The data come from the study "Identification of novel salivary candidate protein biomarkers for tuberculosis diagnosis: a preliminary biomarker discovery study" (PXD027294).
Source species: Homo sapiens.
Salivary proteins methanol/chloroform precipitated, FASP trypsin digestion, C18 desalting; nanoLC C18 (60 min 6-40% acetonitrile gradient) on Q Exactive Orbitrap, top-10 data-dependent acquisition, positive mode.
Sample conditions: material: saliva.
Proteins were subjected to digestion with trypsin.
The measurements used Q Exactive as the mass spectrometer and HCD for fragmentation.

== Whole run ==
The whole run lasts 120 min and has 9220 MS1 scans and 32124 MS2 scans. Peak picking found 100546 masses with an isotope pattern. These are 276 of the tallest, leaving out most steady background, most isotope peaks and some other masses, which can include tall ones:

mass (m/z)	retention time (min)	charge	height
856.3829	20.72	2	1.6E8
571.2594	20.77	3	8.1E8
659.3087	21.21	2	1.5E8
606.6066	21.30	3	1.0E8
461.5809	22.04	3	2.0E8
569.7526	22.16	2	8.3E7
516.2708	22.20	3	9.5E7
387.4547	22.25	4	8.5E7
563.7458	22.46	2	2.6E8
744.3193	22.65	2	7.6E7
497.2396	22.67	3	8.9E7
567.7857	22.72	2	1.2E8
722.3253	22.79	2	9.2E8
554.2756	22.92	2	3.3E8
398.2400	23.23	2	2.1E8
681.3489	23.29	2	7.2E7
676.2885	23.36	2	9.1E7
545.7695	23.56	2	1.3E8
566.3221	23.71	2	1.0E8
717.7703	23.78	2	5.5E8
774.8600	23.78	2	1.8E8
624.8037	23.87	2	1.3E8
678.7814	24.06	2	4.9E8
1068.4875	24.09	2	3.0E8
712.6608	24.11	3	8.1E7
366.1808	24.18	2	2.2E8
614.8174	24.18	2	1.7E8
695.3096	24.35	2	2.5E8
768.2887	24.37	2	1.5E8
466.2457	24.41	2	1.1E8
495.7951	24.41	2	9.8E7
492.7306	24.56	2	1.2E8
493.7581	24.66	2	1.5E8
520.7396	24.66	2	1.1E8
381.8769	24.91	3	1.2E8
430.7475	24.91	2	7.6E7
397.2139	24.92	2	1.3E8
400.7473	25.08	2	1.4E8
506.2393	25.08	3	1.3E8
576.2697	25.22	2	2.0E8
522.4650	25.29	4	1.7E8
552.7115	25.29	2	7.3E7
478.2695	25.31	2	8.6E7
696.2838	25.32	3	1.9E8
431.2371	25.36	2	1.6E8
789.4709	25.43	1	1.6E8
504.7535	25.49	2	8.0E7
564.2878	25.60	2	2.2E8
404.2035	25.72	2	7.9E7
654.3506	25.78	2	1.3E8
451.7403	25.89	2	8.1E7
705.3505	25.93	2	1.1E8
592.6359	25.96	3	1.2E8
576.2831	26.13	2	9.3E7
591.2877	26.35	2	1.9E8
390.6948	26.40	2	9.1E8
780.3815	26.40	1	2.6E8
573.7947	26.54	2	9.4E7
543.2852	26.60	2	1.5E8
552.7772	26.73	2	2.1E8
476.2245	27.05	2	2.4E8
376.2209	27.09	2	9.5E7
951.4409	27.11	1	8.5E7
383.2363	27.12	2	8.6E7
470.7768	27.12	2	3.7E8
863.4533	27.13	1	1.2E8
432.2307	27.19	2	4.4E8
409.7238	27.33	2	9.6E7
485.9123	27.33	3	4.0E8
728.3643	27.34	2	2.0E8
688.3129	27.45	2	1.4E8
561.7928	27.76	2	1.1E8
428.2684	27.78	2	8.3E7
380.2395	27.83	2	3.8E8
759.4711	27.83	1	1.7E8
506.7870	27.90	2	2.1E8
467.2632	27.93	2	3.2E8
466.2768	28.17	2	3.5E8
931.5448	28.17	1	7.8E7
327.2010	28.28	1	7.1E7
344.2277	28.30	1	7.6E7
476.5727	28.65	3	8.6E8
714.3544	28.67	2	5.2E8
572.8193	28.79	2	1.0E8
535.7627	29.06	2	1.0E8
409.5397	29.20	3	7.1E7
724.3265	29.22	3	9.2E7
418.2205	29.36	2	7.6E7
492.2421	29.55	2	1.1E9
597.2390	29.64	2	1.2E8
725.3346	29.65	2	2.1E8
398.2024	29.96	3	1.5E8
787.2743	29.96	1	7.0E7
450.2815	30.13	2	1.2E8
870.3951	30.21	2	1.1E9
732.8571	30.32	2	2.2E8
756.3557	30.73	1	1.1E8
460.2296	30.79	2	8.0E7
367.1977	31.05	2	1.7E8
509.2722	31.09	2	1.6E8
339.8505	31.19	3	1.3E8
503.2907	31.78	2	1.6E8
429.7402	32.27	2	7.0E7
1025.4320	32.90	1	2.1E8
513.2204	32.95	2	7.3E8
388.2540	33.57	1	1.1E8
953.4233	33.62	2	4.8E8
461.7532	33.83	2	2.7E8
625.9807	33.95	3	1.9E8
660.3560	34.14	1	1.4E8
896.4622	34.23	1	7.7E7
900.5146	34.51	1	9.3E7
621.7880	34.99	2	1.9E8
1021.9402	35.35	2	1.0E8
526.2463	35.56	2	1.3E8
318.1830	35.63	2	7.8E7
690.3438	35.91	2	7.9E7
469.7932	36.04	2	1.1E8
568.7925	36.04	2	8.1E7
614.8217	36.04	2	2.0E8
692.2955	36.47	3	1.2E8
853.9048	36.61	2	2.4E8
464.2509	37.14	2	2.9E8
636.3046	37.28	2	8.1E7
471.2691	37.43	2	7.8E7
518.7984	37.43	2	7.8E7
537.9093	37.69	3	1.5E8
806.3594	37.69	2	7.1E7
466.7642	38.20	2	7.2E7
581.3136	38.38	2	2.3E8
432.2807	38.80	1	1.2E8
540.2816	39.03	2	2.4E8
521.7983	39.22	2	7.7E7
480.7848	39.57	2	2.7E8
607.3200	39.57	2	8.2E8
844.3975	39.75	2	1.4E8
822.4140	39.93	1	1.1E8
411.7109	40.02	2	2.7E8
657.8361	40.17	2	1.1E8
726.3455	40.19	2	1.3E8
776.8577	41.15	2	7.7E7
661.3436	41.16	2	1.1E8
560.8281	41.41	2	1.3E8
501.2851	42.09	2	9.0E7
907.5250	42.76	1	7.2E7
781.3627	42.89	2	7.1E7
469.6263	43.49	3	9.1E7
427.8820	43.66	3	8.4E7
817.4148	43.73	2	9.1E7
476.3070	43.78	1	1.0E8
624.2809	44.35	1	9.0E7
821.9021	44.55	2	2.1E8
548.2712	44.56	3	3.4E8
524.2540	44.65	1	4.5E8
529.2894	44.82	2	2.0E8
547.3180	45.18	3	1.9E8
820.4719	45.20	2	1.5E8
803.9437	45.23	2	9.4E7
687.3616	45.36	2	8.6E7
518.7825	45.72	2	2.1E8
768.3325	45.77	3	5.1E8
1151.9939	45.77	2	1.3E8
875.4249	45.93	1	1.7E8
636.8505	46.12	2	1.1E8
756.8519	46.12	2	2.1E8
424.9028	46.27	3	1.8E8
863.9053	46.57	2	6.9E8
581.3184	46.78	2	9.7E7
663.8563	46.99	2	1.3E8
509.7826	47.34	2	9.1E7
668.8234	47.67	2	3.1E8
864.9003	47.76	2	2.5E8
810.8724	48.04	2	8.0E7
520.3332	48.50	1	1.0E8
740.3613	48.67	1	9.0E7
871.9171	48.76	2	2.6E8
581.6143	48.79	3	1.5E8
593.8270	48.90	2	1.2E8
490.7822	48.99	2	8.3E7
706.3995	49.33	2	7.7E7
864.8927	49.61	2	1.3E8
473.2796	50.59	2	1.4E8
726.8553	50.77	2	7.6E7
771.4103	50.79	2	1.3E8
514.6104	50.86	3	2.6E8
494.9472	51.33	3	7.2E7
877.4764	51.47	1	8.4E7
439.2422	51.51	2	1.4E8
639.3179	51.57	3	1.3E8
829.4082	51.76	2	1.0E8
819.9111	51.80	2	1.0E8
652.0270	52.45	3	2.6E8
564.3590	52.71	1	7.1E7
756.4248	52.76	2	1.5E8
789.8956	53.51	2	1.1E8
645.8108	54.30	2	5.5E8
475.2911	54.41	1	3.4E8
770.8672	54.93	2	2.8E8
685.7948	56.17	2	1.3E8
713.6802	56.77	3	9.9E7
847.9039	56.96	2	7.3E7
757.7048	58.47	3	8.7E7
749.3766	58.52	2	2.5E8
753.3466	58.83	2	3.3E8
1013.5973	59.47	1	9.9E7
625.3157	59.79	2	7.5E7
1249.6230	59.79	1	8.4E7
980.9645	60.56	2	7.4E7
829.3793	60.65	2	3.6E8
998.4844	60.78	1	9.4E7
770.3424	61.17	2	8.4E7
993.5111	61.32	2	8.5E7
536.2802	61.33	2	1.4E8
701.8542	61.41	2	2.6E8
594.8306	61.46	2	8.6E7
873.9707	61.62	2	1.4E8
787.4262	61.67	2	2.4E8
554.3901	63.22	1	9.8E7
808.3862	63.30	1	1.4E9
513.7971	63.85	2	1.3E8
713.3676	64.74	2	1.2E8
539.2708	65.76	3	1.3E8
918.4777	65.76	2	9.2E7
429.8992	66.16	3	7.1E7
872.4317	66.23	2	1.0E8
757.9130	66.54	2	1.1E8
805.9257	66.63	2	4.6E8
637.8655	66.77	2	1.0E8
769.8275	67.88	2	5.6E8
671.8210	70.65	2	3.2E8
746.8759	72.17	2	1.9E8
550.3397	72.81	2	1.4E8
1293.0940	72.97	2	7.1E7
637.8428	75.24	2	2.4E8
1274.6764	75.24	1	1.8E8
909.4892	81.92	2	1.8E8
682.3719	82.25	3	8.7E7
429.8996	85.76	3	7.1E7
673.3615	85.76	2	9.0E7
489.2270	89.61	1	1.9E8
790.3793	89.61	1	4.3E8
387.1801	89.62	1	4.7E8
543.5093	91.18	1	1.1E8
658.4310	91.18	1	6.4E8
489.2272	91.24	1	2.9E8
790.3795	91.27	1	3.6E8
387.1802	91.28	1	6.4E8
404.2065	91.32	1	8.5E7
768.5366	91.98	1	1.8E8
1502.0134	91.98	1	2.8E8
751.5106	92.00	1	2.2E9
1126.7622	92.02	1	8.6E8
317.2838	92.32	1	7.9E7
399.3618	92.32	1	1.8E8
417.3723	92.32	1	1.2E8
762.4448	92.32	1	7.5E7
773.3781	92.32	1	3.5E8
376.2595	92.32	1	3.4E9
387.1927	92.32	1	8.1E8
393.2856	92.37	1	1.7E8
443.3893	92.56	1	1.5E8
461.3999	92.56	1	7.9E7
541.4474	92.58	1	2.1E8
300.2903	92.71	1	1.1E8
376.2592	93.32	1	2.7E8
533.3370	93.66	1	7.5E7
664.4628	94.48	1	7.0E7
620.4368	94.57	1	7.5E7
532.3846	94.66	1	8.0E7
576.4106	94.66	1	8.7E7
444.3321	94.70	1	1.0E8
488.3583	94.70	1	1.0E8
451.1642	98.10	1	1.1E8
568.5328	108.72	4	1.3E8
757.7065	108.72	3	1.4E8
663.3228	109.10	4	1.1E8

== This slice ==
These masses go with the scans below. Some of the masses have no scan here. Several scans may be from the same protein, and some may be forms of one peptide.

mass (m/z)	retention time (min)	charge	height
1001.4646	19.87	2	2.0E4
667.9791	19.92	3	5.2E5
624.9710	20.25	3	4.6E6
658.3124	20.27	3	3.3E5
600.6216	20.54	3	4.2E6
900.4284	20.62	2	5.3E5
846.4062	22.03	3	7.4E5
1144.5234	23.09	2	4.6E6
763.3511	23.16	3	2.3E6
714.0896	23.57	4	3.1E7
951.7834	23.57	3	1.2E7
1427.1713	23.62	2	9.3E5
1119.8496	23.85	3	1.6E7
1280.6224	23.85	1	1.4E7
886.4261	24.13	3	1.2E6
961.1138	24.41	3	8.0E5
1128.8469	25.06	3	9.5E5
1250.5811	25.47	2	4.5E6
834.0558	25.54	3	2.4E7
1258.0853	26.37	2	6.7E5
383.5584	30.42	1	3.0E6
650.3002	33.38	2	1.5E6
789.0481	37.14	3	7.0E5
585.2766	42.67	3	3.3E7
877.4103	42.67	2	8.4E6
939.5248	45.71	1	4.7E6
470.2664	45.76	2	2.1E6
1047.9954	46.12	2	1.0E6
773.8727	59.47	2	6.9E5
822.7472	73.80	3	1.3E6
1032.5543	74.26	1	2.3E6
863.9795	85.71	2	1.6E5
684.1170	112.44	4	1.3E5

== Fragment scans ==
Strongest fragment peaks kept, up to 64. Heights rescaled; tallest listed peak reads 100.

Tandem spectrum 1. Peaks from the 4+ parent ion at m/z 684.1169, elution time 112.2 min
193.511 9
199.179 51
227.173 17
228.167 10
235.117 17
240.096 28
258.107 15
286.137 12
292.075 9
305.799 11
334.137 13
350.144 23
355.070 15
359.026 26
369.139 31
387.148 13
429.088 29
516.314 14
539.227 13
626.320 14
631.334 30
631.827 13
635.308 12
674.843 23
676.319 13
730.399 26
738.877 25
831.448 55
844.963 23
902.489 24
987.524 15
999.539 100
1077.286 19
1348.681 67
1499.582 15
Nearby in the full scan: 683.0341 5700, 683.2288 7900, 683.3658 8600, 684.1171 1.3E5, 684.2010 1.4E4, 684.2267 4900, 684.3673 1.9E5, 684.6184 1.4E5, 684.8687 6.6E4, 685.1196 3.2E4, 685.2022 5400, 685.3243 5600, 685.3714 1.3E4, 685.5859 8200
Candidate peptides:
- LLEQEFADVIVKPHDPATVDEVLR (90%)
Protein: Cornulin (CRNN, Q9UBG3)
Peak annotations: 199.179 = a2 | 227.173 = b2 | 228.167 = internal VK | 235.117 = internal PH | 240.096 = internal EQ-H2O | 258.107 = internal EQ | 286.137 = internal ADV | 334.137 = internal FAD | 350.144 = internal PHD | 369.139 = internal EQE-H2O | 387.148 = internal EQE | 516.314 = y4 | 626.320 = y11 2+ | 631.334 = y5 | 674.843 = y12 2+ | 730.399 = y6 | 738.877 = y13 2+ | 831.448 = y7 | 844.963 = y15 2+ | 902.489 = y8 | 987.524 = y18 2+ | 999.539 = y9 | 1348.681 = y12

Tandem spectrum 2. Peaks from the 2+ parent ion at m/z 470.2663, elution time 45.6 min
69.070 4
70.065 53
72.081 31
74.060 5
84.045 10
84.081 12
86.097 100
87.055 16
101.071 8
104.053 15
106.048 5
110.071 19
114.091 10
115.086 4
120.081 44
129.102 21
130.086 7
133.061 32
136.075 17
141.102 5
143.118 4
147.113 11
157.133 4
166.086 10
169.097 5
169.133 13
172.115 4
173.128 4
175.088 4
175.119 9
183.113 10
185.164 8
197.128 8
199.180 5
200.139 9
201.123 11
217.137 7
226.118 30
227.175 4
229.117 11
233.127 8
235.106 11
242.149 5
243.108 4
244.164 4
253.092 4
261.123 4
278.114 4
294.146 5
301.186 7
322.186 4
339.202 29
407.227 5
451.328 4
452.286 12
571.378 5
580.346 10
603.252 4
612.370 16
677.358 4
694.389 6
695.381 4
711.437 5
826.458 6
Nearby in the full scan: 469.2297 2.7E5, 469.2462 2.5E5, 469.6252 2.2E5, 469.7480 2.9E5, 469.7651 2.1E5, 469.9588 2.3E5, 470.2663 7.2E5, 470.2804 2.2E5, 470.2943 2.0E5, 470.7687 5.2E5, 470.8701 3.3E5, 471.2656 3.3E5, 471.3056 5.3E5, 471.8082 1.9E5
Candidate peptides:
- PQLLQNIN (98%)
Protein: Cornulin (CRNN, Q9UBG3)
Peak annotations: 70.065 = imm P | 84.045 = imm Q-NH3 | 86.097 = imm L/I | 87.055 = imm N | 101.071 = imm Q | 133.061 = y1 | 226.118 = b2 | 229.117 = y2-NH3 | 339.202 = b3 | 452.286 = b4 | 580.346 = b5 | 677.358 = b6-NH3 | 694.389 = b6

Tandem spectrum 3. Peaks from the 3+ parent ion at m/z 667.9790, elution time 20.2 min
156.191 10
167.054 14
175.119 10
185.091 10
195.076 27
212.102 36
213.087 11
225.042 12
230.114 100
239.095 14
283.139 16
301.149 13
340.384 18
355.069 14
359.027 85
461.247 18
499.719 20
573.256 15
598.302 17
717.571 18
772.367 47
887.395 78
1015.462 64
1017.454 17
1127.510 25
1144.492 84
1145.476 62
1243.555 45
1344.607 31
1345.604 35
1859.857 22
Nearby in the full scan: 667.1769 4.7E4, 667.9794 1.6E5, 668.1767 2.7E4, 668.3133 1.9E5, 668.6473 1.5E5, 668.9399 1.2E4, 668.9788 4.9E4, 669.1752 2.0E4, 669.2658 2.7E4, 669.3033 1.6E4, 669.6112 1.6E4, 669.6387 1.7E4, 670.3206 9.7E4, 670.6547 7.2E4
Candidate peptides:
- TQAGATQTVEQDSSHQTGR (99%)
Protein: Cornulin (CRNN, Q9UBG3)
Peak annotations: 175.119 = y1 | 212.102 = b2-H2O | 213.087 = b2-NH3 | 230.114 = b2 | 283.139 = b3-H2O | 301.149 = b3 | 461.247 = y4 | 499.719 = y9-NH3 2+ | 598.302 = y5 | 772.367 = y7 | 887.395 = y8 | 1015.462 = y9 | 1144.492 = y10 | 1243.555 = y11 | 1344.607 = y12 | 1345.604 = y12 13C

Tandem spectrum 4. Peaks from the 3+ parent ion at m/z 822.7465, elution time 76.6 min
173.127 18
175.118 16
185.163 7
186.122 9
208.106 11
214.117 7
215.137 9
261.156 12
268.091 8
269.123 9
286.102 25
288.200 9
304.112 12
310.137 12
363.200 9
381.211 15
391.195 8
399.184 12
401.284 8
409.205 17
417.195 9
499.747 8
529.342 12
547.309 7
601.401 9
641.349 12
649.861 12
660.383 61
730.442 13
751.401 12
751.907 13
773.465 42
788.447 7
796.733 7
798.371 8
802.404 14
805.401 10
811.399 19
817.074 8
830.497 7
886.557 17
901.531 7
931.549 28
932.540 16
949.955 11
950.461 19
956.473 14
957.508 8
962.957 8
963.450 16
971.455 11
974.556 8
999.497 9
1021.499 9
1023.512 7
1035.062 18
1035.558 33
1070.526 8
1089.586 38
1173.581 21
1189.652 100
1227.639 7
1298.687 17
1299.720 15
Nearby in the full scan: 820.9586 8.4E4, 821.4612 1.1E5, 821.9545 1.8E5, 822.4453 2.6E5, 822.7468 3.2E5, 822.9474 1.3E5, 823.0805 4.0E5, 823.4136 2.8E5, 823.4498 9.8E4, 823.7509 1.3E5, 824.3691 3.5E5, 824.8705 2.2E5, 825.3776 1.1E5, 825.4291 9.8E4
Candidate peptides:
- QPTVVGEEWVDDHSR[Deamidated]ETVILR (40%)
Protein: Cornulin (CRNN, Q9UBG3), if the peptide is right
Peak annotations: 175.118 = y1 | 208.106 = b2-H2O | 288.200 = y2 | 310.137 = b3-NH3 | 401.284 = y3 | 409.205 = b4-NH3 | 547.309 = y9-H2O 2+ | 601.401 = y5 | 730.442 = y6 | 805.401 = y13-NH3 2+ | 817.074 = precursor-NH3 3+ | 962.957 = y16-NH3 2+ | 963.450 = y16-NH3 2+ 13C | 971.455 = y16 2+ | 974.556 = y8 | 1070.526 = y18 2+

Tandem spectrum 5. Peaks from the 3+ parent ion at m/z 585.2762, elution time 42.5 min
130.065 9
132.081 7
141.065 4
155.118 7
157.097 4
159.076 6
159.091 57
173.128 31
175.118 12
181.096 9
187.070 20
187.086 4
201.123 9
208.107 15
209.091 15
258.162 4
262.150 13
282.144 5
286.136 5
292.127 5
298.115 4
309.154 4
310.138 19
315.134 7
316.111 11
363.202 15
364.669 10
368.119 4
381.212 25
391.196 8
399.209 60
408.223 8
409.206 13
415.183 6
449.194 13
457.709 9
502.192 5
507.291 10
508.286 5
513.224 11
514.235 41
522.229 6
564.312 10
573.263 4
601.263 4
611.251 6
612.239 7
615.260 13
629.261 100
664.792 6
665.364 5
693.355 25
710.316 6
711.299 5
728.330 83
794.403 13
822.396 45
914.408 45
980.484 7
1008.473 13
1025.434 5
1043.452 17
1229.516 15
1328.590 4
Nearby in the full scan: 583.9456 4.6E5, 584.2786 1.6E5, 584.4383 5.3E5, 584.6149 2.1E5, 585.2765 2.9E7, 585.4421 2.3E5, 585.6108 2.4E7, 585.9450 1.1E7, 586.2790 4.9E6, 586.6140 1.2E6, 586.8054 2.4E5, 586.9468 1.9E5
Candidate peptides:
- QPTVVGEEWVDDHSR (99%)
Protein: Cornulin (CRNN, Q9UBG3)
Peak annotations: 157.097 = internal VG | 159.076 = internal GE-CO | 159.091 = imm W | 173.128 = internal TV-CO | 175.118 = y1 | 187.070 = internal GE | 201.123 = internal TV | 208.107 = b2-H2O | 209.091 = b2-NH3 | 262.150 = y2 | 309.154 = b3-H2O | 310.138 = b3-NH3 | 315.134 = y5 2+ | 316.111 = internal GEE | 364.669 = y6 2+ | 368.119 = internal DDH | 399.209 = y3 | 408.223 = b4-H2O | 409.206 = b4-NH3 | 415.183 = internal VGEE | 449.194 = y7-NH3 2+ | 457.709 = y7 2+ | 502.192 = internal GEEW | 507.291 = b5-H2O | 513.224 = y8-H2O 2+ | 514.235 = y4 | 522.229 = y8 2+ | 564.312 = b6-H2O | 611.251 = y5-H2O | 612.239 = y5-NH3 | 615.260 = y10 2+ | 629.261 = y5 | 664.792 = y11 2+ | 693.355 = b7-H2O | 710.316 = y6-H2O | 711.299 = y6-NH3 | 728.330 = y6 | 822.396 = b8-H2O | 914.408 = y7 | 1008.473 = b9-H2O | 1025.434 = y8-H2O | 1043.452 = y8 | 1229.516 = y10 | 1328.590 = y11

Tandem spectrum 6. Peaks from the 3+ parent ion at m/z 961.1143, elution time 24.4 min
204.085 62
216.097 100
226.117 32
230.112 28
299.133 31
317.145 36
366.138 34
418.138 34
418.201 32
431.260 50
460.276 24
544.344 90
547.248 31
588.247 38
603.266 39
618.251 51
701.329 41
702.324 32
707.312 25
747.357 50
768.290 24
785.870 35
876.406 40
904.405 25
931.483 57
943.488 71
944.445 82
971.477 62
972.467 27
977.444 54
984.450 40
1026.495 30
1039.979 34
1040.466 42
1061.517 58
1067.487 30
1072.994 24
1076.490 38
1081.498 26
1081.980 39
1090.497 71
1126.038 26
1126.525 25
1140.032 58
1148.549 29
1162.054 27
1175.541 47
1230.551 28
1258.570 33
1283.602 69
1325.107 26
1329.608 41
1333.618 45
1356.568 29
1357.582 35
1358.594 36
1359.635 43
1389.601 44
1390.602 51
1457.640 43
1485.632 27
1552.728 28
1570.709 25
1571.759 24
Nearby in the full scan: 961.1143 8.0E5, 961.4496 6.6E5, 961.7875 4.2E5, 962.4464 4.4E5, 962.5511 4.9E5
Candidate peptides:
- SQTSQAVTGGHT[Formyl]QIQAGSHTETVEQDR (70%)
Protein: Cornulin (CRNN, Q9UBG3), if the peptide is right
Peak annotations: 216.097 = b2 | 299.133 = b3-H2O | 317.145 = b3 | 418.201 = y3 | 547.248 = y4 | 603.266 = b6 | 747.357 = y6 | 785.870 = y14 2+ | 876.406 = y7 | 944.445 = b19-NH3 2+ | 977.444 = y8 | 1039.979 = y19 2+ | 1081.498 = y20-H2O 2+ | 1081.980 = y20-NH3 2+ | 1090.497 = y20 2+ | 1140.032 = y21 2+ | 1175.541 = y22 2+ | 1258.570 = y11 | 1325.107 = y25-NH3 2+ | 1329.608 = y12 | 1333.618 = y25 2+ | 1457.640 = y13 | 1552.728 = b15

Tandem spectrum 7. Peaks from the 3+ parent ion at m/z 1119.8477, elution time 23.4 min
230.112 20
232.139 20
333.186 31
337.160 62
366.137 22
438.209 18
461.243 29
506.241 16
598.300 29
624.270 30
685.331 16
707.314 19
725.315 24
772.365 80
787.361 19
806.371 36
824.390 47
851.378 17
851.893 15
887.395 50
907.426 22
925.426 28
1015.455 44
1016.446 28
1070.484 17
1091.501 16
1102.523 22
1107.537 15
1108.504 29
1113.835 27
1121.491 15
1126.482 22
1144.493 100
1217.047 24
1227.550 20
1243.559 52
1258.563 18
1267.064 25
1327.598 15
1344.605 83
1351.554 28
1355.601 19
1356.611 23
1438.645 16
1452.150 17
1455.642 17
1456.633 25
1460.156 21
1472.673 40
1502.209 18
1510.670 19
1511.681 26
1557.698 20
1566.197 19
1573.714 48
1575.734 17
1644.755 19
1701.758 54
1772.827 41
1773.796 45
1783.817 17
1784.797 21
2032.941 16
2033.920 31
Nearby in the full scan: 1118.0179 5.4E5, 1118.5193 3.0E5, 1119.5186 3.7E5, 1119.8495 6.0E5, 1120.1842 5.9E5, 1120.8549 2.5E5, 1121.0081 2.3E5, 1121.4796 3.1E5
Candidate peptides:
- AHQTGETVTGSGTQTQAGATQTVEQDSSHQTGR picked at isotope +1 (90%)
Protein: Cornulin (CRNN, Q9UBG3)
Peak annotations: 230.112 = internal QT | 232.139 = y2 | 333.186 = y3 | 337.160 = b3 | 438.209 = b4 | 461.243 = y4 | 598.300 = y5 | 624.270 = b6 | 685.331 = y6 | 707.314 = b7-H2O | 725.315 = b7 | 772.365 = y7 | 787.361 = y14 2+ | 806.371 = b8-H2O | 824.390 = b8 | 851.378 = y16 2+ | 887.395 = y8 | 907.426 = b9-H2O | 925.426 = b9 | 1015.455 = y9 | 1108.504 = b12-H2O | 1113.835 = precursor-NH3 3+ | 1126.482 = y10-H2O | 1144.493 = y10 | 1227.550 = b13 | 1243.559 = y11 | 1258.563 = y25-NH3 2+ | 1267.064 = y25 2+ | 1327.598 = y12-NH3 | 1344.605 = y12 | 1355.601 = b14 | 1356.611 = b14 13C | 1438.645 = b15-H2O | 1455.642 = y13-NH3 | 1456.633 = b15 | 1460.156 = y29 2+ | 1472.673 = y13 | 1510.670 = y30 2+ | 1566.197 = y31-NH3 2+ | 1573.714 = y14 | 1644.755 = y15 | 1701.758 = y16 | 1772.827 = y17 | 1783.817 = b19

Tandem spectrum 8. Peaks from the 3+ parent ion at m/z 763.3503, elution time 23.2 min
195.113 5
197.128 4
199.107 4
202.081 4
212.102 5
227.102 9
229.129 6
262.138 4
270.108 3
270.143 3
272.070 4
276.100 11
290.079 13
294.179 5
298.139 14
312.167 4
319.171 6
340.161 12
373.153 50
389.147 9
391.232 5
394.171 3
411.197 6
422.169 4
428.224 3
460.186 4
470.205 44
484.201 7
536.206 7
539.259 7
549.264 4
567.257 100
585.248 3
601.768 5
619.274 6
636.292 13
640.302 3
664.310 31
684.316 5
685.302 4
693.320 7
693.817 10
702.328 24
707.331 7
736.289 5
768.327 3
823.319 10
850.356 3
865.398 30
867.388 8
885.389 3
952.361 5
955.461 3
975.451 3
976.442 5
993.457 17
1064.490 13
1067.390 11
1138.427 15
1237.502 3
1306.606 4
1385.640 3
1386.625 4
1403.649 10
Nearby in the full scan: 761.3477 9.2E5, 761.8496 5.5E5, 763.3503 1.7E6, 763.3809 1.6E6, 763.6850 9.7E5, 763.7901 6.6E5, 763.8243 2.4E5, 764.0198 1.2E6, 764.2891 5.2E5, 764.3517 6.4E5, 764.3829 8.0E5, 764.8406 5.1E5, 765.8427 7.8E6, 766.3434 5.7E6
Candidate peptides:
- SNPEAGETVPGGQAQTGASTESGR (90%)
Protein: Cornulin (CRNN, Q9UBG3)
Peak annotations: 202.081 = b2 | 212.102 = internal PGG | 298.139 = internal PEA | 319.171 = y3 | 340.161 = internal PGGQ | 411.197 = internal PGGQA | 484.201 = internal PEAGE | 539.259 = internal PGGQAQ | 549.264 = y5 | 585.248 = internal PEAGET | 619.274 = y6-NH3 | 636.292 = y6 | 693.320 = y15-H2O 2+ | 693.817 = y15-NH3 2+ | 702.328 = y15 2+ | 707.331 = y7 | 865.398 = y9 | 867.388 = b9-H2O | 885.389 = b9 | 975.451 = y10-H2O | 993.457 = y10 | 1064.490 = y11 | 1306.606 = y14 | 1385.640 = y15-H2O | 1386.625 = y15-NH3 | 1403.649 = y15

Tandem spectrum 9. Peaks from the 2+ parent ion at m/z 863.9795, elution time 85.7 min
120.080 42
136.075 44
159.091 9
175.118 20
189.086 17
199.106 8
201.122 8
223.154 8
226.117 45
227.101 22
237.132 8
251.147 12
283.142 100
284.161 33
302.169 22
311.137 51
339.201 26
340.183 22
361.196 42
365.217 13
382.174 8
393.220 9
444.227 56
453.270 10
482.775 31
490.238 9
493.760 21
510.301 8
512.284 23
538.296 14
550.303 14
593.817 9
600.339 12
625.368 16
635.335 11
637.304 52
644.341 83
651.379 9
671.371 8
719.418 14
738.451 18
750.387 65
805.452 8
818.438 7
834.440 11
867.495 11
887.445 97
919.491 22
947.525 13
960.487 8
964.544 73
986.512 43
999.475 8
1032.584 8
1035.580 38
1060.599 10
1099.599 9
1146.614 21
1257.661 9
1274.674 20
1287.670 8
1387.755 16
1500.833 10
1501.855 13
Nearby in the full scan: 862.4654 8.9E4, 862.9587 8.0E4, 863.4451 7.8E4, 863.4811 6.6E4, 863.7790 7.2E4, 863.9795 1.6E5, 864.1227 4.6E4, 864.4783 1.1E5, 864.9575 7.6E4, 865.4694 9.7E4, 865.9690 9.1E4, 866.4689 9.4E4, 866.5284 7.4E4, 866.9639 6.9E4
Candidate peptides:
- PQ[Deamidated]LLQNINGIIEAFR (95%)
Protein: Cornulin (CRNN, Q9UBG3)
Peak annotations: 120.080 = imm F | 175.118 = y1 | 199.106 = a2 | 227.101 = b2 | 340.183 = b3 | 393.220 = y3 | 453.270 = b4 | 635.335 = y5 | 805.452 = y7 | 919.491 = y8 | 1032.584 = y9 | 1146.614 = y10 | 1257.661 = y11-NH3 | 1274.674 = y11 | 1387.755 = y12 | 1500.833 = y13

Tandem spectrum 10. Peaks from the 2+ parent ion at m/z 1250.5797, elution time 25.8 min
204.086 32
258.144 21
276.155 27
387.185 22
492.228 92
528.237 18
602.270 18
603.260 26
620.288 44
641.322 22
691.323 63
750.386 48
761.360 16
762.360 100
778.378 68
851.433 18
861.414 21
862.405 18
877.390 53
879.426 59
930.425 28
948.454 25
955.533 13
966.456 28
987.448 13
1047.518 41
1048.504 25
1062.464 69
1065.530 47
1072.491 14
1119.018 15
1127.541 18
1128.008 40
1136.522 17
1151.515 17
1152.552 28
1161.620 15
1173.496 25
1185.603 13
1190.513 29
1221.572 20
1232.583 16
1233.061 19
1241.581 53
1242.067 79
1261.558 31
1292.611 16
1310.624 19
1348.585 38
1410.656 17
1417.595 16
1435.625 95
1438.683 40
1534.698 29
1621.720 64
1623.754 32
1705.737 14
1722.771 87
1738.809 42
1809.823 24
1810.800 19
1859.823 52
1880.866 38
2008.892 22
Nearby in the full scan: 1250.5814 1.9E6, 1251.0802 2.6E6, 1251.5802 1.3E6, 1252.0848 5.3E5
Candidate peptides:
- LDQGNLHTSVSSAQGQDAAQSEEK (99%)
Protein: Cornulin (CRNN, Q9UBG3)
Peak annotations: 258.144 = y2-H2O | 276.155 = y2 | 387.185 = y3-H2O | 492.228 = y4 | 528.237 = b5 | 602.270 = y5-H2O | 603.260 = y5-NH3 | 620.288 = y5 | 641.322 = b6 | 691.323 = y6 | 750.386 = a7 | 761.360 = b7-NH3 | 762.360 = y7 | 778.378 = b7 | 851.433 = a8 | 861.414 = b8-H2O | 862.405 = b8-NH3 | 877.390 = y8 | 879.426 = b8 | 930.425 = y18 2+ | 948.454 = b9-H2O | 966.456 = b9 | 1047.518 = b10-H2O | 1048.504 = b10-NH3 | 1062.464 = y10 | 1065.530 = b10 | 1072.491 = y21 2+ | 1128.008 = y22-NH3 2+ | 1136.522 = y22 2+ | 1152.552 = b11 | 1173.496 = y11-NH3 | 1190.513 = y11 | 1221.572 = b12-H2O | 1241.581 = precursor-H2O 2+ | 1242.067 = precursor-NH3 2+ | 1261.558 = y12 | 1292.611 = b13-H2O | 1310.624 = b13 | 1348.585 = y13 | 1417.595 = y14-H2O | 1435.625 = y14 | 1438.683 = b14 | 1534.698 = y15 | 1621.720 = y16 | 1623.754 = b16 | 1705.737 = y17-NH3 | 1722.771 = y17 | 1738.809 = b17 | 1809.823 = b18 | 1859.823 = y18 | 1880.866 = b19

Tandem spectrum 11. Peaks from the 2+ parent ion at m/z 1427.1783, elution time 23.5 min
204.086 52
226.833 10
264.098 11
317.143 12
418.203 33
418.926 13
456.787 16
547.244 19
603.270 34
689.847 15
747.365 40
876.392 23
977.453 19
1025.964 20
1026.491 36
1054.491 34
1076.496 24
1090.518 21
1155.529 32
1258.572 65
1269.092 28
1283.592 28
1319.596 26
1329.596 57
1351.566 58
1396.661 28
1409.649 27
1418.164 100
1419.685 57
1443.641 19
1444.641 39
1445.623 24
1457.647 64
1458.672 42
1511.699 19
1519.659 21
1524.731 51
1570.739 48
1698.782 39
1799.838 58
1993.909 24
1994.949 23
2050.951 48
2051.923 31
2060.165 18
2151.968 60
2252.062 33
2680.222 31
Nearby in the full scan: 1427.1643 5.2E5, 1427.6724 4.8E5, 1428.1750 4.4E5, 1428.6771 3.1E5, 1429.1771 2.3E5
Candidate peptides:
- SQTSQAVTGGHTQIQAGSHTETVEQDR (99%)
Protein: Cornulin (CRNN, Q9UBG3)
Peak annotations: 317.143 = b3 | 418.203 = y3 | 547.244 = y4 | 603.270 = b6 | 689.847 = b14-H2O 2+ | 747.365 = y6 | 876.392 = y7 | 977.453 = y8 | 1025.964 = y19 2+ | 1026.491 = a11 | 1054.491 = b11 | 1076.496 = y20 2+ | 1155.529 = b12 | 1258.572 = y11 | 1269.092 = y24 2+ | 1283.592 = b13 | 1319.596 = y25 2+ | 1329.596 = y12 | 1396.661 = b14 | 1418.164 = precursor-H2O 2+ | 1457.647 = y13 | 1524.731 = b15 | 1570.739 = y14 | 1698.782 = y15 | 1799.838 = y16 | 1993.909 = y18 | 2050.951 = y19 | 2151.968 = y20

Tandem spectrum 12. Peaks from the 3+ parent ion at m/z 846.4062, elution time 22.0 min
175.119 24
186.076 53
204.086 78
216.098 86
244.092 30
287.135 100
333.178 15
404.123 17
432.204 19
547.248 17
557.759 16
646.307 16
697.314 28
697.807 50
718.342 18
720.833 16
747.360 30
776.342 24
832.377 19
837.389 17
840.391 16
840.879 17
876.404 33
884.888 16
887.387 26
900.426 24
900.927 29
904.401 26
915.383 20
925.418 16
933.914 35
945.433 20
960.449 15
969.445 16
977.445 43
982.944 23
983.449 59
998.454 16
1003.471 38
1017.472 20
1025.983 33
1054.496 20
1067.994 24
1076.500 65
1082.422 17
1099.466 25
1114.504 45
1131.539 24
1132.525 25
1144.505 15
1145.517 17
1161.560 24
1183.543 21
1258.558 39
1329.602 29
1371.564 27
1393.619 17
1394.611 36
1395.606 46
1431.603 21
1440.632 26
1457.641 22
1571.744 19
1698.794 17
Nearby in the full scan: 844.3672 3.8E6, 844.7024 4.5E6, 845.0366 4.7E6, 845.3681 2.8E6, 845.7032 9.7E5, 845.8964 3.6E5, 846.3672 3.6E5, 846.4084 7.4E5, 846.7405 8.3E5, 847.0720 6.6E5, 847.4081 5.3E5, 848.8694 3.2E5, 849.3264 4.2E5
Compared with scan 11, the neutral mass is about 316.15 Da lighter. Shared peaks include that scan's y7, y8, y11, y12, y13, y15, y19 2+ and y20 2+.
Candidate peptides:
- SQAVTGGHTQIQAGSHTETVEQDR (99%)
Protein: Cornulin (CRNN, Q9UBG3)
Peak annotations: 175.119 = y1 | 216.098 = b2 | 244.092 = internal QD | 287.135 = b3 | 547.248 = y4 | 557.759 = y9 2+ | 646.307 = y5 | 747.360 = y6 | 840.391 = precursor-H2O 3+ | 876.404 = y7 | 900.426 = y16 2+ | 900.927 = y16 2+ 13C | 960.449 = y17-NH3 2+ | 977.445 = y8 | 1017.472 = y19-NH3 2+ | 1025.983 = y19 2+ | 1067.994 = y20-NH3 2+ | 1076.500 = y20 2+ | 1114.504 = y9 | 1161.560 = y22 2+ | 1183.543 = y10-H2O | 1258.558 = y11 | 1329.602 = y12 | 1440.632 = y13-NH3 | 1457.641 = y13 | 1698.794 = y15

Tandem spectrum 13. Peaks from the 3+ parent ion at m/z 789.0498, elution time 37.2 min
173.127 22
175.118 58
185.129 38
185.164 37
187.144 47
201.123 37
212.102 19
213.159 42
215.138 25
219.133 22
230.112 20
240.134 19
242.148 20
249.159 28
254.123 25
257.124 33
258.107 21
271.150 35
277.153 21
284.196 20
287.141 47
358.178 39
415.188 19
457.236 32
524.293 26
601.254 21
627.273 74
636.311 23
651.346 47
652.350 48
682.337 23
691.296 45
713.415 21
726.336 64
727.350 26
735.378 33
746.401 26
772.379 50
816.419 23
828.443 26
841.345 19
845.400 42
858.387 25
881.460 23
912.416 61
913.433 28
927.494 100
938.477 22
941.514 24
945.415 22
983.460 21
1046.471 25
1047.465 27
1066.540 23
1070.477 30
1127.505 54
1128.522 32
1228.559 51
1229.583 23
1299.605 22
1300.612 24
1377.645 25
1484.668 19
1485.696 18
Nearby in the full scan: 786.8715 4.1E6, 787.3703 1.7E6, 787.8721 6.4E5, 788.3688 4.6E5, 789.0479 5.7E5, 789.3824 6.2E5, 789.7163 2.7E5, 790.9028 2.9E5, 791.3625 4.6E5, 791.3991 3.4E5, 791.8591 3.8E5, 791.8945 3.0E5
Candidate peptides:
- NRPGVQTQGQATGSAWVSSYDR (99%)
Protein: Cornulin (CRNN, Q9UBG3)
Peak annotations: 175.118 = y1 | 212.102 = internal ATG-H2O | 230.112 = internal ATG | 254.123 = b2-NH3 | 257.124 = internal GQA | 271.150 = b2 | 457.236 = internal VQTQ | 524.293 = b5 | 627.273 = y5 | 652.350 = b6 | 726.336 = y6 | 727.350 = b15 2+ | 735.378 = b7-H2O | 881.460 = b8 | 912.416 = y7 | 913.433 = b18 2+ | 938.477 = b9 | 983.460 = y8 | 1066.540 = b10 | 1070.477 = y9 | 1127.505 = y10 | 1228.559 = y11 | 1299.605 = y12 | 1300.612 = y12 13C | 1484.668 = y14

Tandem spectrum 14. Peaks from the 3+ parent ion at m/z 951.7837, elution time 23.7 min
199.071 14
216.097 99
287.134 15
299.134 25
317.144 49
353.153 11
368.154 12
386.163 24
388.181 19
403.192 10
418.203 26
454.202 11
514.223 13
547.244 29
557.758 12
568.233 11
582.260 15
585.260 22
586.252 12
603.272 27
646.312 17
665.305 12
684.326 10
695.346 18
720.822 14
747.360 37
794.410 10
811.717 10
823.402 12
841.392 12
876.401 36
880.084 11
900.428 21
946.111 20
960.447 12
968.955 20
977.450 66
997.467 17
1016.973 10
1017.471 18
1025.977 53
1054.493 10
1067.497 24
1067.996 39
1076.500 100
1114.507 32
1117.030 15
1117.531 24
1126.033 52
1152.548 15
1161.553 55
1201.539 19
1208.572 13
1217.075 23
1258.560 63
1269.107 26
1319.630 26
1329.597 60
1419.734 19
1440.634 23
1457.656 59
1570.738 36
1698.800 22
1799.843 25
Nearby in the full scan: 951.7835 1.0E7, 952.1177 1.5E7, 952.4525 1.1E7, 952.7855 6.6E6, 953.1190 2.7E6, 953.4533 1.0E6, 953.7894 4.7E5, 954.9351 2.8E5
Same neutral mass as scan 11, in a different charge state and at about the same time. The peaks in common include that scan's y12, y13, y14, y15, y16, y19 2+, y20 2+ and y24 2+.
Candidate peptides:
- SQTSQAVTGGHTQIQAGSHTETVEQDR (99%)
Protein: Cornulin (CRNN, Q9UBG3)
Peak annotations: 199.071 = b2-NH3 | 216.097 = b2 | 287.134 = internal SQA | 299.134 = b3-H2O | 317.144 = b3 | 353.153 = internal TGGH | 368.154 = internal HTE | 386.163 = b4-H2O | 388.181 = internal TSQA | 418.203 = y3 | 514.223 = b5-H2O | 547.244 = y4 | 557.758 = y9 2+ | 585.260 = b6-H2O | 603.272 = b6 | 646.312 = y5 | 665.305 = y12 2+ | 684.326 = b7-H2O | 720.822 = y13-NH3 2+ | 747.360 = y6 | 841.392 = y15-NH3 2+ | 876.401 = y7 | 880.084 = y25 3+ | 900.428 = y16 2+ | 946.111 = precursor-NH3 3+ | 960.447 = y17-NH3 2+ | 968.955 = y17 2+ | 977.450 = y8 | 997.467 = y18 2+ | 1016.973 = y19-H2O 2+ | 1017.471 = y19-NH3 2+ | 1025.977 = y19 2+ | 1054.493 = b11 | 1067.497 = y20-H2O 2+ | 1067.996 = y20-NH3 2+ | 1076.500 = y20 2+ | 1114.507 = y9 | 1117.030 = y21-H2O 2+ | 1117.531 = y21-NH3 2+ | 1126.033 = y21 2+ | 1152.548 = y22-H2O 2+ | 1161.553 = y22 2+ | 1201.539 = y10 | 1217.075 = y23-NH3 2+ | 1258.560 = y11 | 1269.107 = y24 2+ | 1319.630 = y25 2+ | 1329.597 = y12 | 1440.634 = y13-NH3 | 1457.656 = y13 | 1570.738 = y14 | 1698.800 = y15 | 1799.843 = y16

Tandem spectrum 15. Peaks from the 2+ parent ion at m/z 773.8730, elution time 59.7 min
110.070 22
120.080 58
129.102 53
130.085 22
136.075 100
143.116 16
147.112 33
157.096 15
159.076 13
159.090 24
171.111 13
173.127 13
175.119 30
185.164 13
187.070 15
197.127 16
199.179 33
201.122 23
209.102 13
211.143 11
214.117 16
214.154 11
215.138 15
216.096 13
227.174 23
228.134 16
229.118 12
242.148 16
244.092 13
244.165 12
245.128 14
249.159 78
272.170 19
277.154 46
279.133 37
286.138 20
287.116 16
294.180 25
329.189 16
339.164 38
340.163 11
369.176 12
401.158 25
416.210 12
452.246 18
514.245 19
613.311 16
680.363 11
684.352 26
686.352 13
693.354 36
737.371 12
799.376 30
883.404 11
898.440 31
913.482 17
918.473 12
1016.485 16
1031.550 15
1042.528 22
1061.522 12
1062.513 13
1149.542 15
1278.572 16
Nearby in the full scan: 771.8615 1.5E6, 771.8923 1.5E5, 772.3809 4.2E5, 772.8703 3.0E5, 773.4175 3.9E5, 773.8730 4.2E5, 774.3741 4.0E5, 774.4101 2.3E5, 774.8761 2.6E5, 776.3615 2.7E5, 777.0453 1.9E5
Candidate peptides:
- [Carbamyl]-LLDEDHTGTVEFK (90%)
Protein: Cornulin (CRNN, Q9UBG3)
Peak annotations: 110.070 = imm H | 120.080 = imm F | 129.102 = a1 | 130.085 = y1-NH3 | 147.112 = y1 | 157.096 = b1 | 277.154 = y2-NH3 | 294.180 = y2 | 514.245 = b4 | 680.363 = y6 | 918.473 = y8 | 1016.485 = y9-NH3

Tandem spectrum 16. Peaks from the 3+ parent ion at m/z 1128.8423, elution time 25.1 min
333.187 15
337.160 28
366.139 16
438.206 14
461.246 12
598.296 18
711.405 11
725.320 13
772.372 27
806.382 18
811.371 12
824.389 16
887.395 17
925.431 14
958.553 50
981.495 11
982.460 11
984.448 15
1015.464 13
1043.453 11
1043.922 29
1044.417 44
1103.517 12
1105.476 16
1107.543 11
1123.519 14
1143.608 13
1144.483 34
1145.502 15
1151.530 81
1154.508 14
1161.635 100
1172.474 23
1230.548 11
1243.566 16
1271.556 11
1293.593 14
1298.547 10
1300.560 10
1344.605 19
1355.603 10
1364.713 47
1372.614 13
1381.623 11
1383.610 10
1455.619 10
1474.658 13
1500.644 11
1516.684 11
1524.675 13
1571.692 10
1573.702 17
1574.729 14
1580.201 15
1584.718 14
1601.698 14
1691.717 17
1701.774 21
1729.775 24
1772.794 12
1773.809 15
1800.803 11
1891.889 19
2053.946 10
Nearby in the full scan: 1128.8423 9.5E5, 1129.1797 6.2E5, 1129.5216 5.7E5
Candidate peptides:
- AHQTGETVTGSGTQTQAGATQT[Formyl]VEQDSSHQTGR (30%)
- AHQTGETVTGSGTQTQAGAT[Formyl]QTVEQDSSHQTGR (20%)
- AHQTGETVTGS[Formyl]GTQTQAGATQTVEQDSSHQTGR (15%)
Protein: Cornulin (CRNN, Q9UBG3), if the peptide is right
Peak annotations, assuming the first: 333.187 = y3 | 337.160 = b3 | 438.206 = b4 | 461.246 = y4 | 598.296 = y5 | 725.320 = b7 | 772.372 = y7 | 806.382 = b8-H2O | 824.389 = b8 | 887.395 = y8 | 925.431 = b9 | 982.460 = b10 | 1015.464 = y9 | 1144.483 = y10 | 1230.548 = y24 2+ | 1243.566 = y11 | 1355.603 = b14 | 1372.614 = y12 | 1500.644 = y13 | 1524.675 = y30 2+ | 1580.201 = y31-NH3 2+ | 1584.718 = b16 | 1601.698 = y14 | 1729.775 = y16 | 1800.803 = y17

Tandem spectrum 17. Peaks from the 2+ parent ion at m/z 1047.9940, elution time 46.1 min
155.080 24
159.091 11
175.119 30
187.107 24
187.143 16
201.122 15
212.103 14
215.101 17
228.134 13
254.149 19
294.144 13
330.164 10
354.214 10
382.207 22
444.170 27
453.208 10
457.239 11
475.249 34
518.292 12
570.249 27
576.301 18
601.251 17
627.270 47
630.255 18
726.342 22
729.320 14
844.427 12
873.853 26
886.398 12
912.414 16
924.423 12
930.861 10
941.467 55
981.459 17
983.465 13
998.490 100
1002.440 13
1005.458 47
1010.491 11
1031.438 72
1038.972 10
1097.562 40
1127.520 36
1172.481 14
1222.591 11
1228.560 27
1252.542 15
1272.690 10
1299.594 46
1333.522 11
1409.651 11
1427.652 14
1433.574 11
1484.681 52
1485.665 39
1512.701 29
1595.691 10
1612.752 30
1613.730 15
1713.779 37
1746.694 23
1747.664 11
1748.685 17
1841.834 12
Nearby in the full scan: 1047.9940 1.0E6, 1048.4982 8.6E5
Relative to scan 13, this peptide measures about 270.15 Da lighter. The peaks in common include scan 13's y5, y6, y7, y8, y10, y11, y12 and y14.
Candidate peptides:
- PGVQTQGQATGSAWVSSYDR (99%)
Protein: Cornulin (CRNN, Q9UBG3)
Peak annotations: 155.080 = b2 | 159.091 = imm W | 175.119 = y1 | 254.149 = b3 | 354.214 = a4 | 382.207 = b4 | 453.208 = y3 | 457.239 = internal VQTQ | 627.270 = y5 | 726.342 = y6 | 912.414 = y7 | 983.465 = y8 | 1127.520 = y10 | 1228.560 = y11 | 1299.594 = y12 | 1409.651 = y13-H2O | 1427.652 = y13 | 1484.681 = y14 | 1595.691 = y15-NH3 | 1612.752 = y15 | 1713.779 = y16 | 1841.834 = y17

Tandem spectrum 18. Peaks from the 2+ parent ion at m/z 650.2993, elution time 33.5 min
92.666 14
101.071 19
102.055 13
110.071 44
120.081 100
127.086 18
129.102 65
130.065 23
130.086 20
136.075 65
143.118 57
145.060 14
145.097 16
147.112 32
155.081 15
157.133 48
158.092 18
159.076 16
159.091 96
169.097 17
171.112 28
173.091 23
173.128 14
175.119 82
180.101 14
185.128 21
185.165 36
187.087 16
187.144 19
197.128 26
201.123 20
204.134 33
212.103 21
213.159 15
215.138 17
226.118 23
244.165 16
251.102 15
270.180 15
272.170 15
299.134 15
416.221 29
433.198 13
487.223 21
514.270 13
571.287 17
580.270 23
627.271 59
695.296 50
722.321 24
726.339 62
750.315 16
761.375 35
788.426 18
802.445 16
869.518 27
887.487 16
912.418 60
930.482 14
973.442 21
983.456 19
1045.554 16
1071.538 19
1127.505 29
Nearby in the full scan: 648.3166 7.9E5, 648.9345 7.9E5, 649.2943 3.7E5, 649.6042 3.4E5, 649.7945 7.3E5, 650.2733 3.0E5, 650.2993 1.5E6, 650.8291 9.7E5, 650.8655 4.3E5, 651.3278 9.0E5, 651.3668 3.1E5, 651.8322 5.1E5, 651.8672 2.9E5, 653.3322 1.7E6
Relative to scan 17, the neutral mass is about 795.39 Da lighter. The peaks in common include scan 17's y1, y5, y6, y7, y8 and y10.
Candidate peptides:
- ATGSAWVSSYDR (99%)
Protein: Cornulin (CRNN, Q9UBG3)
Peak annotations: 136.075 = imm Y | 145.097 = a2 | 155.081 = b2-H2O | 158.092 = y1-NH3 | 159.091 = imm W | 173.091 = b2 | 175.119 = y1 | 212.103 = b3-H2O | 299.134 = b4-H2O | 627.271 = y5 | 726.339 = y6 | 912.418 = y7 | 983.456 = y8 | 1127.505 = y10

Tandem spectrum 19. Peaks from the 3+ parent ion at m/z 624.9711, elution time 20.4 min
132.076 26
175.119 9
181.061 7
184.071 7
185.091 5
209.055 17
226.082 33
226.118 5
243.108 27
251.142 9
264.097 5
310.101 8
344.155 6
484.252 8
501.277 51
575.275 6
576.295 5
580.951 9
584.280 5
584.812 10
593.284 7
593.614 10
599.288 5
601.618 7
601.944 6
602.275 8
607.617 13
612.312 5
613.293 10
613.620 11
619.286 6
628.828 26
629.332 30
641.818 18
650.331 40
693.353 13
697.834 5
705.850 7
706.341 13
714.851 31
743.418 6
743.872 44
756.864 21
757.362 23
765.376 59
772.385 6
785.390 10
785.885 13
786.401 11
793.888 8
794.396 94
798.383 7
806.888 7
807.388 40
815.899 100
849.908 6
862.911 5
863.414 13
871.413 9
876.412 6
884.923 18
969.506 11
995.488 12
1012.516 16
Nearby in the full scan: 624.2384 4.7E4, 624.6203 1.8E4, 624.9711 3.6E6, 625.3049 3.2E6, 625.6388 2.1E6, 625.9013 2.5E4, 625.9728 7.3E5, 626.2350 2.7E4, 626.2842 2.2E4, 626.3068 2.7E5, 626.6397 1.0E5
Candidate peptides:
- NQTTEMRPER[Deamidated]QPQTR (80%)
- NQTTEMRPERQ[Deamidated]PQTR (5%)
Protein: Cornulin (CRNN, Q9UBG3)
Peak annotations, assuming the first: 175.119 = y1 | 226.082 = b2-NH3 | 226.118 = internal QP | 243.108 = b2 | 251.142 = y4 2+ | 344.155 = b3 | 484.252 = y4-NH3 | 501.277 = y4 | 576.295 = y9-NH3 2+ | 584.812 = y9 2+ | 612.312 = y5-NH3 | 629.332 = y5 | 641.818 = y10-NH3 2+ | 650.331 = y10 2+ | 705.850 = y11-H2O 2+ | 706.341 = y11-NH3 2+ | 714.851 = y11 2+ | 756.864 = y12-NH3 2+ | 757.362 = y12-NH3 2+ 13C | 765.376 = y12 2+ | 806.888 = y13-H2O 2+ | 807.388 = y13-NH3 2+ | 815.899 = y13 2+ | 871.413 = y14-NH3 2+ | 995.488 = y8-NH3 | 1012.516 = y8

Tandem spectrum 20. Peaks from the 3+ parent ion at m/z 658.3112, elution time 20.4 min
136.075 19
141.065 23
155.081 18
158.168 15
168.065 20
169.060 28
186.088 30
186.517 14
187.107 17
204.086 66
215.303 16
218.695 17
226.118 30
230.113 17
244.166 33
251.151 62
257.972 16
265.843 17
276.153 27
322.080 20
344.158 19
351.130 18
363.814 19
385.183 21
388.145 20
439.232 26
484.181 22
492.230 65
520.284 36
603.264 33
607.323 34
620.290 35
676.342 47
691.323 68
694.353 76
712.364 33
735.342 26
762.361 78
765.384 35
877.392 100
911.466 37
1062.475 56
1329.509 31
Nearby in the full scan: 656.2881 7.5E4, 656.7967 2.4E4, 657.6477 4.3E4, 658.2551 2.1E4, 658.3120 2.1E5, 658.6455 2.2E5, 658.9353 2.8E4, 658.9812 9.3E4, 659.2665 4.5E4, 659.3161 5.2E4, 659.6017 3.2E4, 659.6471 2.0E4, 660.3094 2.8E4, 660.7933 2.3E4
Against scan 10, this peptide measures about 527.23 Da lighter. Shared peaks include that scan's y2, y4, y5, y6, y7, y8 and y10. Shifted by that mass: that scan's b7 to 251.151 (b2 here), b9 to 439.232 (b4 here), b14 to 911.466 (b9 here).
Candidate peptides:
- LHTSVSSAQGQDAAQSEEK (99%)
Protein: Cornulin (CRNN, Q9UBG3)
Peak annotations: 186.088 = internal QG | 187.107 = internal SV | 251.151 = b2 | 276.153 = y2 | 344.158 = internal SAQG | 385.183 = internal AQGQ | 439.232 = b4 | 492.230 = y4 | 520.284 = b5-H2O | 603.264 = y5-NH3 | 607.323 = b6-H2O | 620.290 = y5 | 691.323 = y6 | 694.353 = b7-H2O | 712.364 = b7 | 762.361 = y7 | 765.384 = b8-H2O | 877.392 = y8 | 911.466 = b9 | 1062.475 = y10

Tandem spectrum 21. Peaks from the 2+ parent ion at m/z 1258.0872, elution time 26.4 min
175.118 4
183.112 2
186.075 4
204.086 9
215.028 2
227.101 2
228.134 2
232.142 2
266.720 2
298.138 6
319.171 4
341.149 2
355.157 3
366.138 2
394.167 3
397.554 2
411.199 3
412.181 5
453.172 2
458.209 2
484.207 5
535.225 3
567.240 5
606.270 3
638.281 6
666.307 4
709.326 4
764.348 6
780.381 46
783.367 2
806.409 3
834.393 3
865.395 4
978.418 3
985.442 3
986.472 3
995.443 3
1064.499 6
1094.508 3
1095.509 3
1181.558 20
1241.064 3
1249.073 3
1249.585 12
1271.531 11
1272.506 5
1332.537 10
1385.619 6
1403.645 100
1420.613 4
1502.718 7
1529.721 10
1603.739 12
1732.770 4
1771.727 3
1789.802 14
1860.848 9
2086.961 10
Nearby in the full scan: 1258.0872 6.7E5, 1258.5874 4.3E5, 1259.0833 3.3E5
Relative to scan 8, the neutral mass is about 227.13 Da heavier. The peaks in common include scan 8's y3, y9, y11 and y15.
Candidate peptides:
- QVSNPEAGETVPGGQAQTGASTESGR (99%)
Protein: Cornulin (CRNN, Q9UBG3)
Peak annotations: 175.118 = y1 | 227.101 = internal PE | 228.134 = b2 | 232.142 = y2 | 298.138 = b3-NH3 | 319.171 = y3 | 411.199 = b4-H2O | 412.181 = b4-NH3 | 638.281 = b6-NH3 | 709.326 = b7-NH3 | 764.348 = y8 | 783.367 = b8 | 865.395 = y9 | 986.472 = y21-H2O 2+ | 995.443 = y21 2+ | 1064.499 = y11 | 1094.508 = b11-H2O | 1095.509 = b11-NH3 | 1249.073 = precursor-H2O 2+ | 1249.585 = y13 | 1385.619 = y15-H2O | 1403.645 = y15 | 1502.718 = y16 | 1603.739 = y17 | 1789.802 = y19 | 1860.848 = y20 | 2086.961 = y22

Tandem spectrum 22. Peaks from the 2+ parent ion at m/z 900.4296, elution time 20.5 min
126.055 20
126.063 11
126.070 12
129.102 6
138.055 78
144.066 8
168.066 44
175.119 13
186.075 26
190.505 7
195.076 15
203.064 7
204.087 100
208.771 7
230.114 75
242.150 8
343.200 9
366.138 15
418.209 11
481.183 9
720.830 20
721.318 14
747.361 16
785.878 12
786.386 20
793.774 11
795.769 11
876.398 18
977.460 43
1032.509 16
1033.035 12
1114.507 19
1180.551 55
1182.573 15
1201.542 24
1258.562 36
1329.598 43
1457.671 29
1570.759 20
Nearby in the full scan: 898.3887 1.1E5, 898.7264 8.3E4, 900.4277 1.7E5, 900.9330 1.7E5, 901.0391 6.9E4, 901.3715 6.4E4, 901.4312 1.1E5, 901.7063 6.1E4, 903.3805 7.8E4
Compared with scan 12, the neutral mass is about 737.35 Da lighter. The peaks in common include that scan's y1, y6, y7, y8, y9, y11, y12 and y13.
Candidate peptides:
- TQIQAGSHTETVEQDR (99%)
Protein: Cornulin (CRNN, Q9UBG3)
Peak annotations: 175.119 = y1 | 230.114 = b2 | 242.150 = internal QI | 343.200 = b3 | 418.209 = y3 | 720.830 = y13-NH3 2+ | 747.361 = y6 | 785.878 = y14 2+ | 786.386 = y14 2+ 13C | 876.398 = y7 | 977.460 = y8 | 1114.507 = y9 | 1201.542 = y10 | 1258.562 = y11 | 1329.598 = y12 | 1457.671 = y13 | 1570.759 = y14

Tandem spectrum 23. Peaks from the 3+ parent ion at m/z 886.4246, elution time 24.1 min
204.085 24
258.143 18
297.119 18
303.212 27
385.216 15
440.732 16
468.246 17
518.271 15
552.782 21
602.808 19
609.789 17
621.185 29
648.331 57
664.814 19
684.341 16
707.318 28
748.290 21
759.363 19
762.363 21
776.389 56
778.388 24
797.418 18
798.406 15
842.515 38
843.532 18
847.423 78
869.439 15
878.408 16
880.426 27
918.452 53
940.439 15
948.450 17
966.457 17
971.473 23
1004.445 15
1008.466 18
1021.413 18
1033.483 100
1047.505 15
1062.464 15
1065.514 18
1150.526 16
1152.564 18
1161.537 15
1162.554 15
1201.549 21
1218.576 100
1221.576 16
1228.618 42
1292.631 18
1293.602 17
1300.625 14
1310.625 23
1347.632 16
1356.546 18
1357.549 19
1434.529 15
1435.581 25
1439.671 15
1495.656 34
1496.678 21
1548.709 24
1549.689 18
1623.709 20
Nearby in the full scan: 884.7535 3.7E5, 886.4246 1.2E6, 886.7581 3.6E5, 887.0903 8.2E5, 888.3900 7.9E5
Candidate peptides:
- LDQGNLHTSVSSAQGQDAAQSEEKR picked at isotope +1 (90%)
Protein: Cornulin (CRNN, Q9UBG3)
Peak annotations: 258.143 = internal EK | 303.212 = y2 | 609.789 = y11 2+ | 648.331 = y5 | 664.814 = y12-H2O 2+ | 759.363 = y6-NH3 | 776.389 = y6 | 778.388 = b7 | 847.423 = y7 | 880.426 = precursor-NH3 3+ | 918.452 = y8 | 948.450 = b9-H2O | 966.457 = b9 | 1008.466 = y19 2+ | 1033.483 = y9 | 1047.505 = b10-H2O | 1065.514 = b10 | 1150.526 = y22 2+ | 1152.564 = b11 | 1161.537 = y10 | 1201.549 = y11-NH3 | 1218.576 = y11 | 1221.576 = b12-H2O | 1292.631 = b13-H2O | 1293.602 = b13-NH3 | 1310.625 = b13

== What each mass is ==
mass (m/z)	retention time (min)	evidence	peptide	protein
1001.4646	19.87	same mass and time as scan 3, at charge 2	TQAGATQTVEQDSSHQTGR	CRNN
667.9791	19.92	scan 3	TQAGATQTVEQDSSHQTGR	CRNN
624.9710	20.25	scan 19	NQTTEMRPER[Deamidated]QPQTR (site uncertain)	CRNN
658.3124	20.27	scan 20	LHTSVSSAQGQDAAQSEEK	CRNN
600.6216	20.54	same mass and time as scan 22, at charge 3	TQIQAGSHTETVEQDR	CRNN
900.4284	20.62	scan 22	TQIQAGSHTETVEQDR	CRNN
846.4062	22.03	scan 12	SQAVTGGHTQIQAGSHTETVEQDR	CRNN
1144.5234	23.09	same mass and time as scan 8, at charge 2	SNPEAGETVPGGQAQTGASTESGR	CRNN
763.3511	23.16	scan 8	SNPEAGETVPGGQAQTGASTESGR	CRNN
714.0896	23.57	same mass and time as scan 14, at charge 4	SQTSQAVTGGHTQIQAGSHTETVEQDR	CRNN
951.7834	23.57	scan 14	SQTSQAVTGGHTQIQAGSHTETVEQDR	CRNN
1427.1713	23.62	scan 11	SQTSQAVTGGHTQIQAGSHTETVEQDR	CRNN
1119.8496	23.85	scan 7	AHQTGETVTGSGTQTQAGATQTVEQDSSHQTGR picked at isotope +1	CRNN
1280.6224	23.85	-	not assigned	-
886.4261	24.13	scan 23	LDQGNLHTSVSSAQGQDAAQSEEKR picked at isotope +1	CRNN
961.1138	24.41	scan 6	SQTSQAVTGGHT[Formyl]QIQAGSHTETVEQDR (uncertain)	CRNN, if the peptide is right
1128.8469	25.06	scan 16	AHQTGETVTGSGTQTQAGATQT[Formyl]VEQDSSHQTGR (only a guess)	CRNN, if the peptide is right
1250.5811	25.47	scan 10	LDQGNLHTSVSSAQGQDAAQSEEK	CRNN
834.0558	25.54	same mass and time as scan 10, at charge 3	LDQGNLHTSVSSAQGQDAAQSEEK	CRNN
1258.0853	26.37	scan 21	QVSNPEAGETVPGGQAQTGASTESGR	CRNN
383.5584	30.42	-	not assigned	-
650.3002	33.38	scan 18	ATGSAWVSSYDR	CRNN
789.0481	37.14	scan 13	NRPGVQTQGQATGSAWVSSYDR	CRNN
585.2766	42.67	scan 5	QPTVVGEEWVDDHSR	CRNN
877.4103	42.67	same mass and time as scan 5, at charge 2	QPTVVGEEWVDDHSR	CRNN
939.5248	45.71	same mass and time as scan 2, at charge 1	PQLLQNIN	CRNN
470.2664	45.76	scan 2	PQLLQNIN	CRNN
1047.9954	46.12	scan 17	PGVQTQGQATGSAWVSSYDR	CRNN
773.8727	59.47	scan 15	[Carbamyl]-LLDEDHTGTVEFK	CRNN
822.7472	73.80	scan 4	QPTVVGEEWVDDHSR[Deamidated]ETVILR (only a guess)	CRNN, if the peptide is right
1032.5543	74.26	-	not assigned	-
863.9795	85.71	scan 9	PQ[Deamidated]LLQNINGIIEAFR	CRNN
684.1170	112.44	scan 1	LLEQEFADVIVKPHDPATVDEVLR	CRNN

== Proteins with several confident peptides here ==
- Scans 1, 2, 3, 5, 7, 8, 9, 10, 11, 12, 13, 14, 15, 17, 18, 19, 20, 21, 22 and 23: 19 peptides of Cornulin (CRNN, Q9UBG3). These scans cover residues 2-16, 36-72, 148-169, 201-215, 220-252, 336-362, 389-414, 434-448 and 455-479 of its 495 residues. Scans 4, 6 and 16 may belong here too.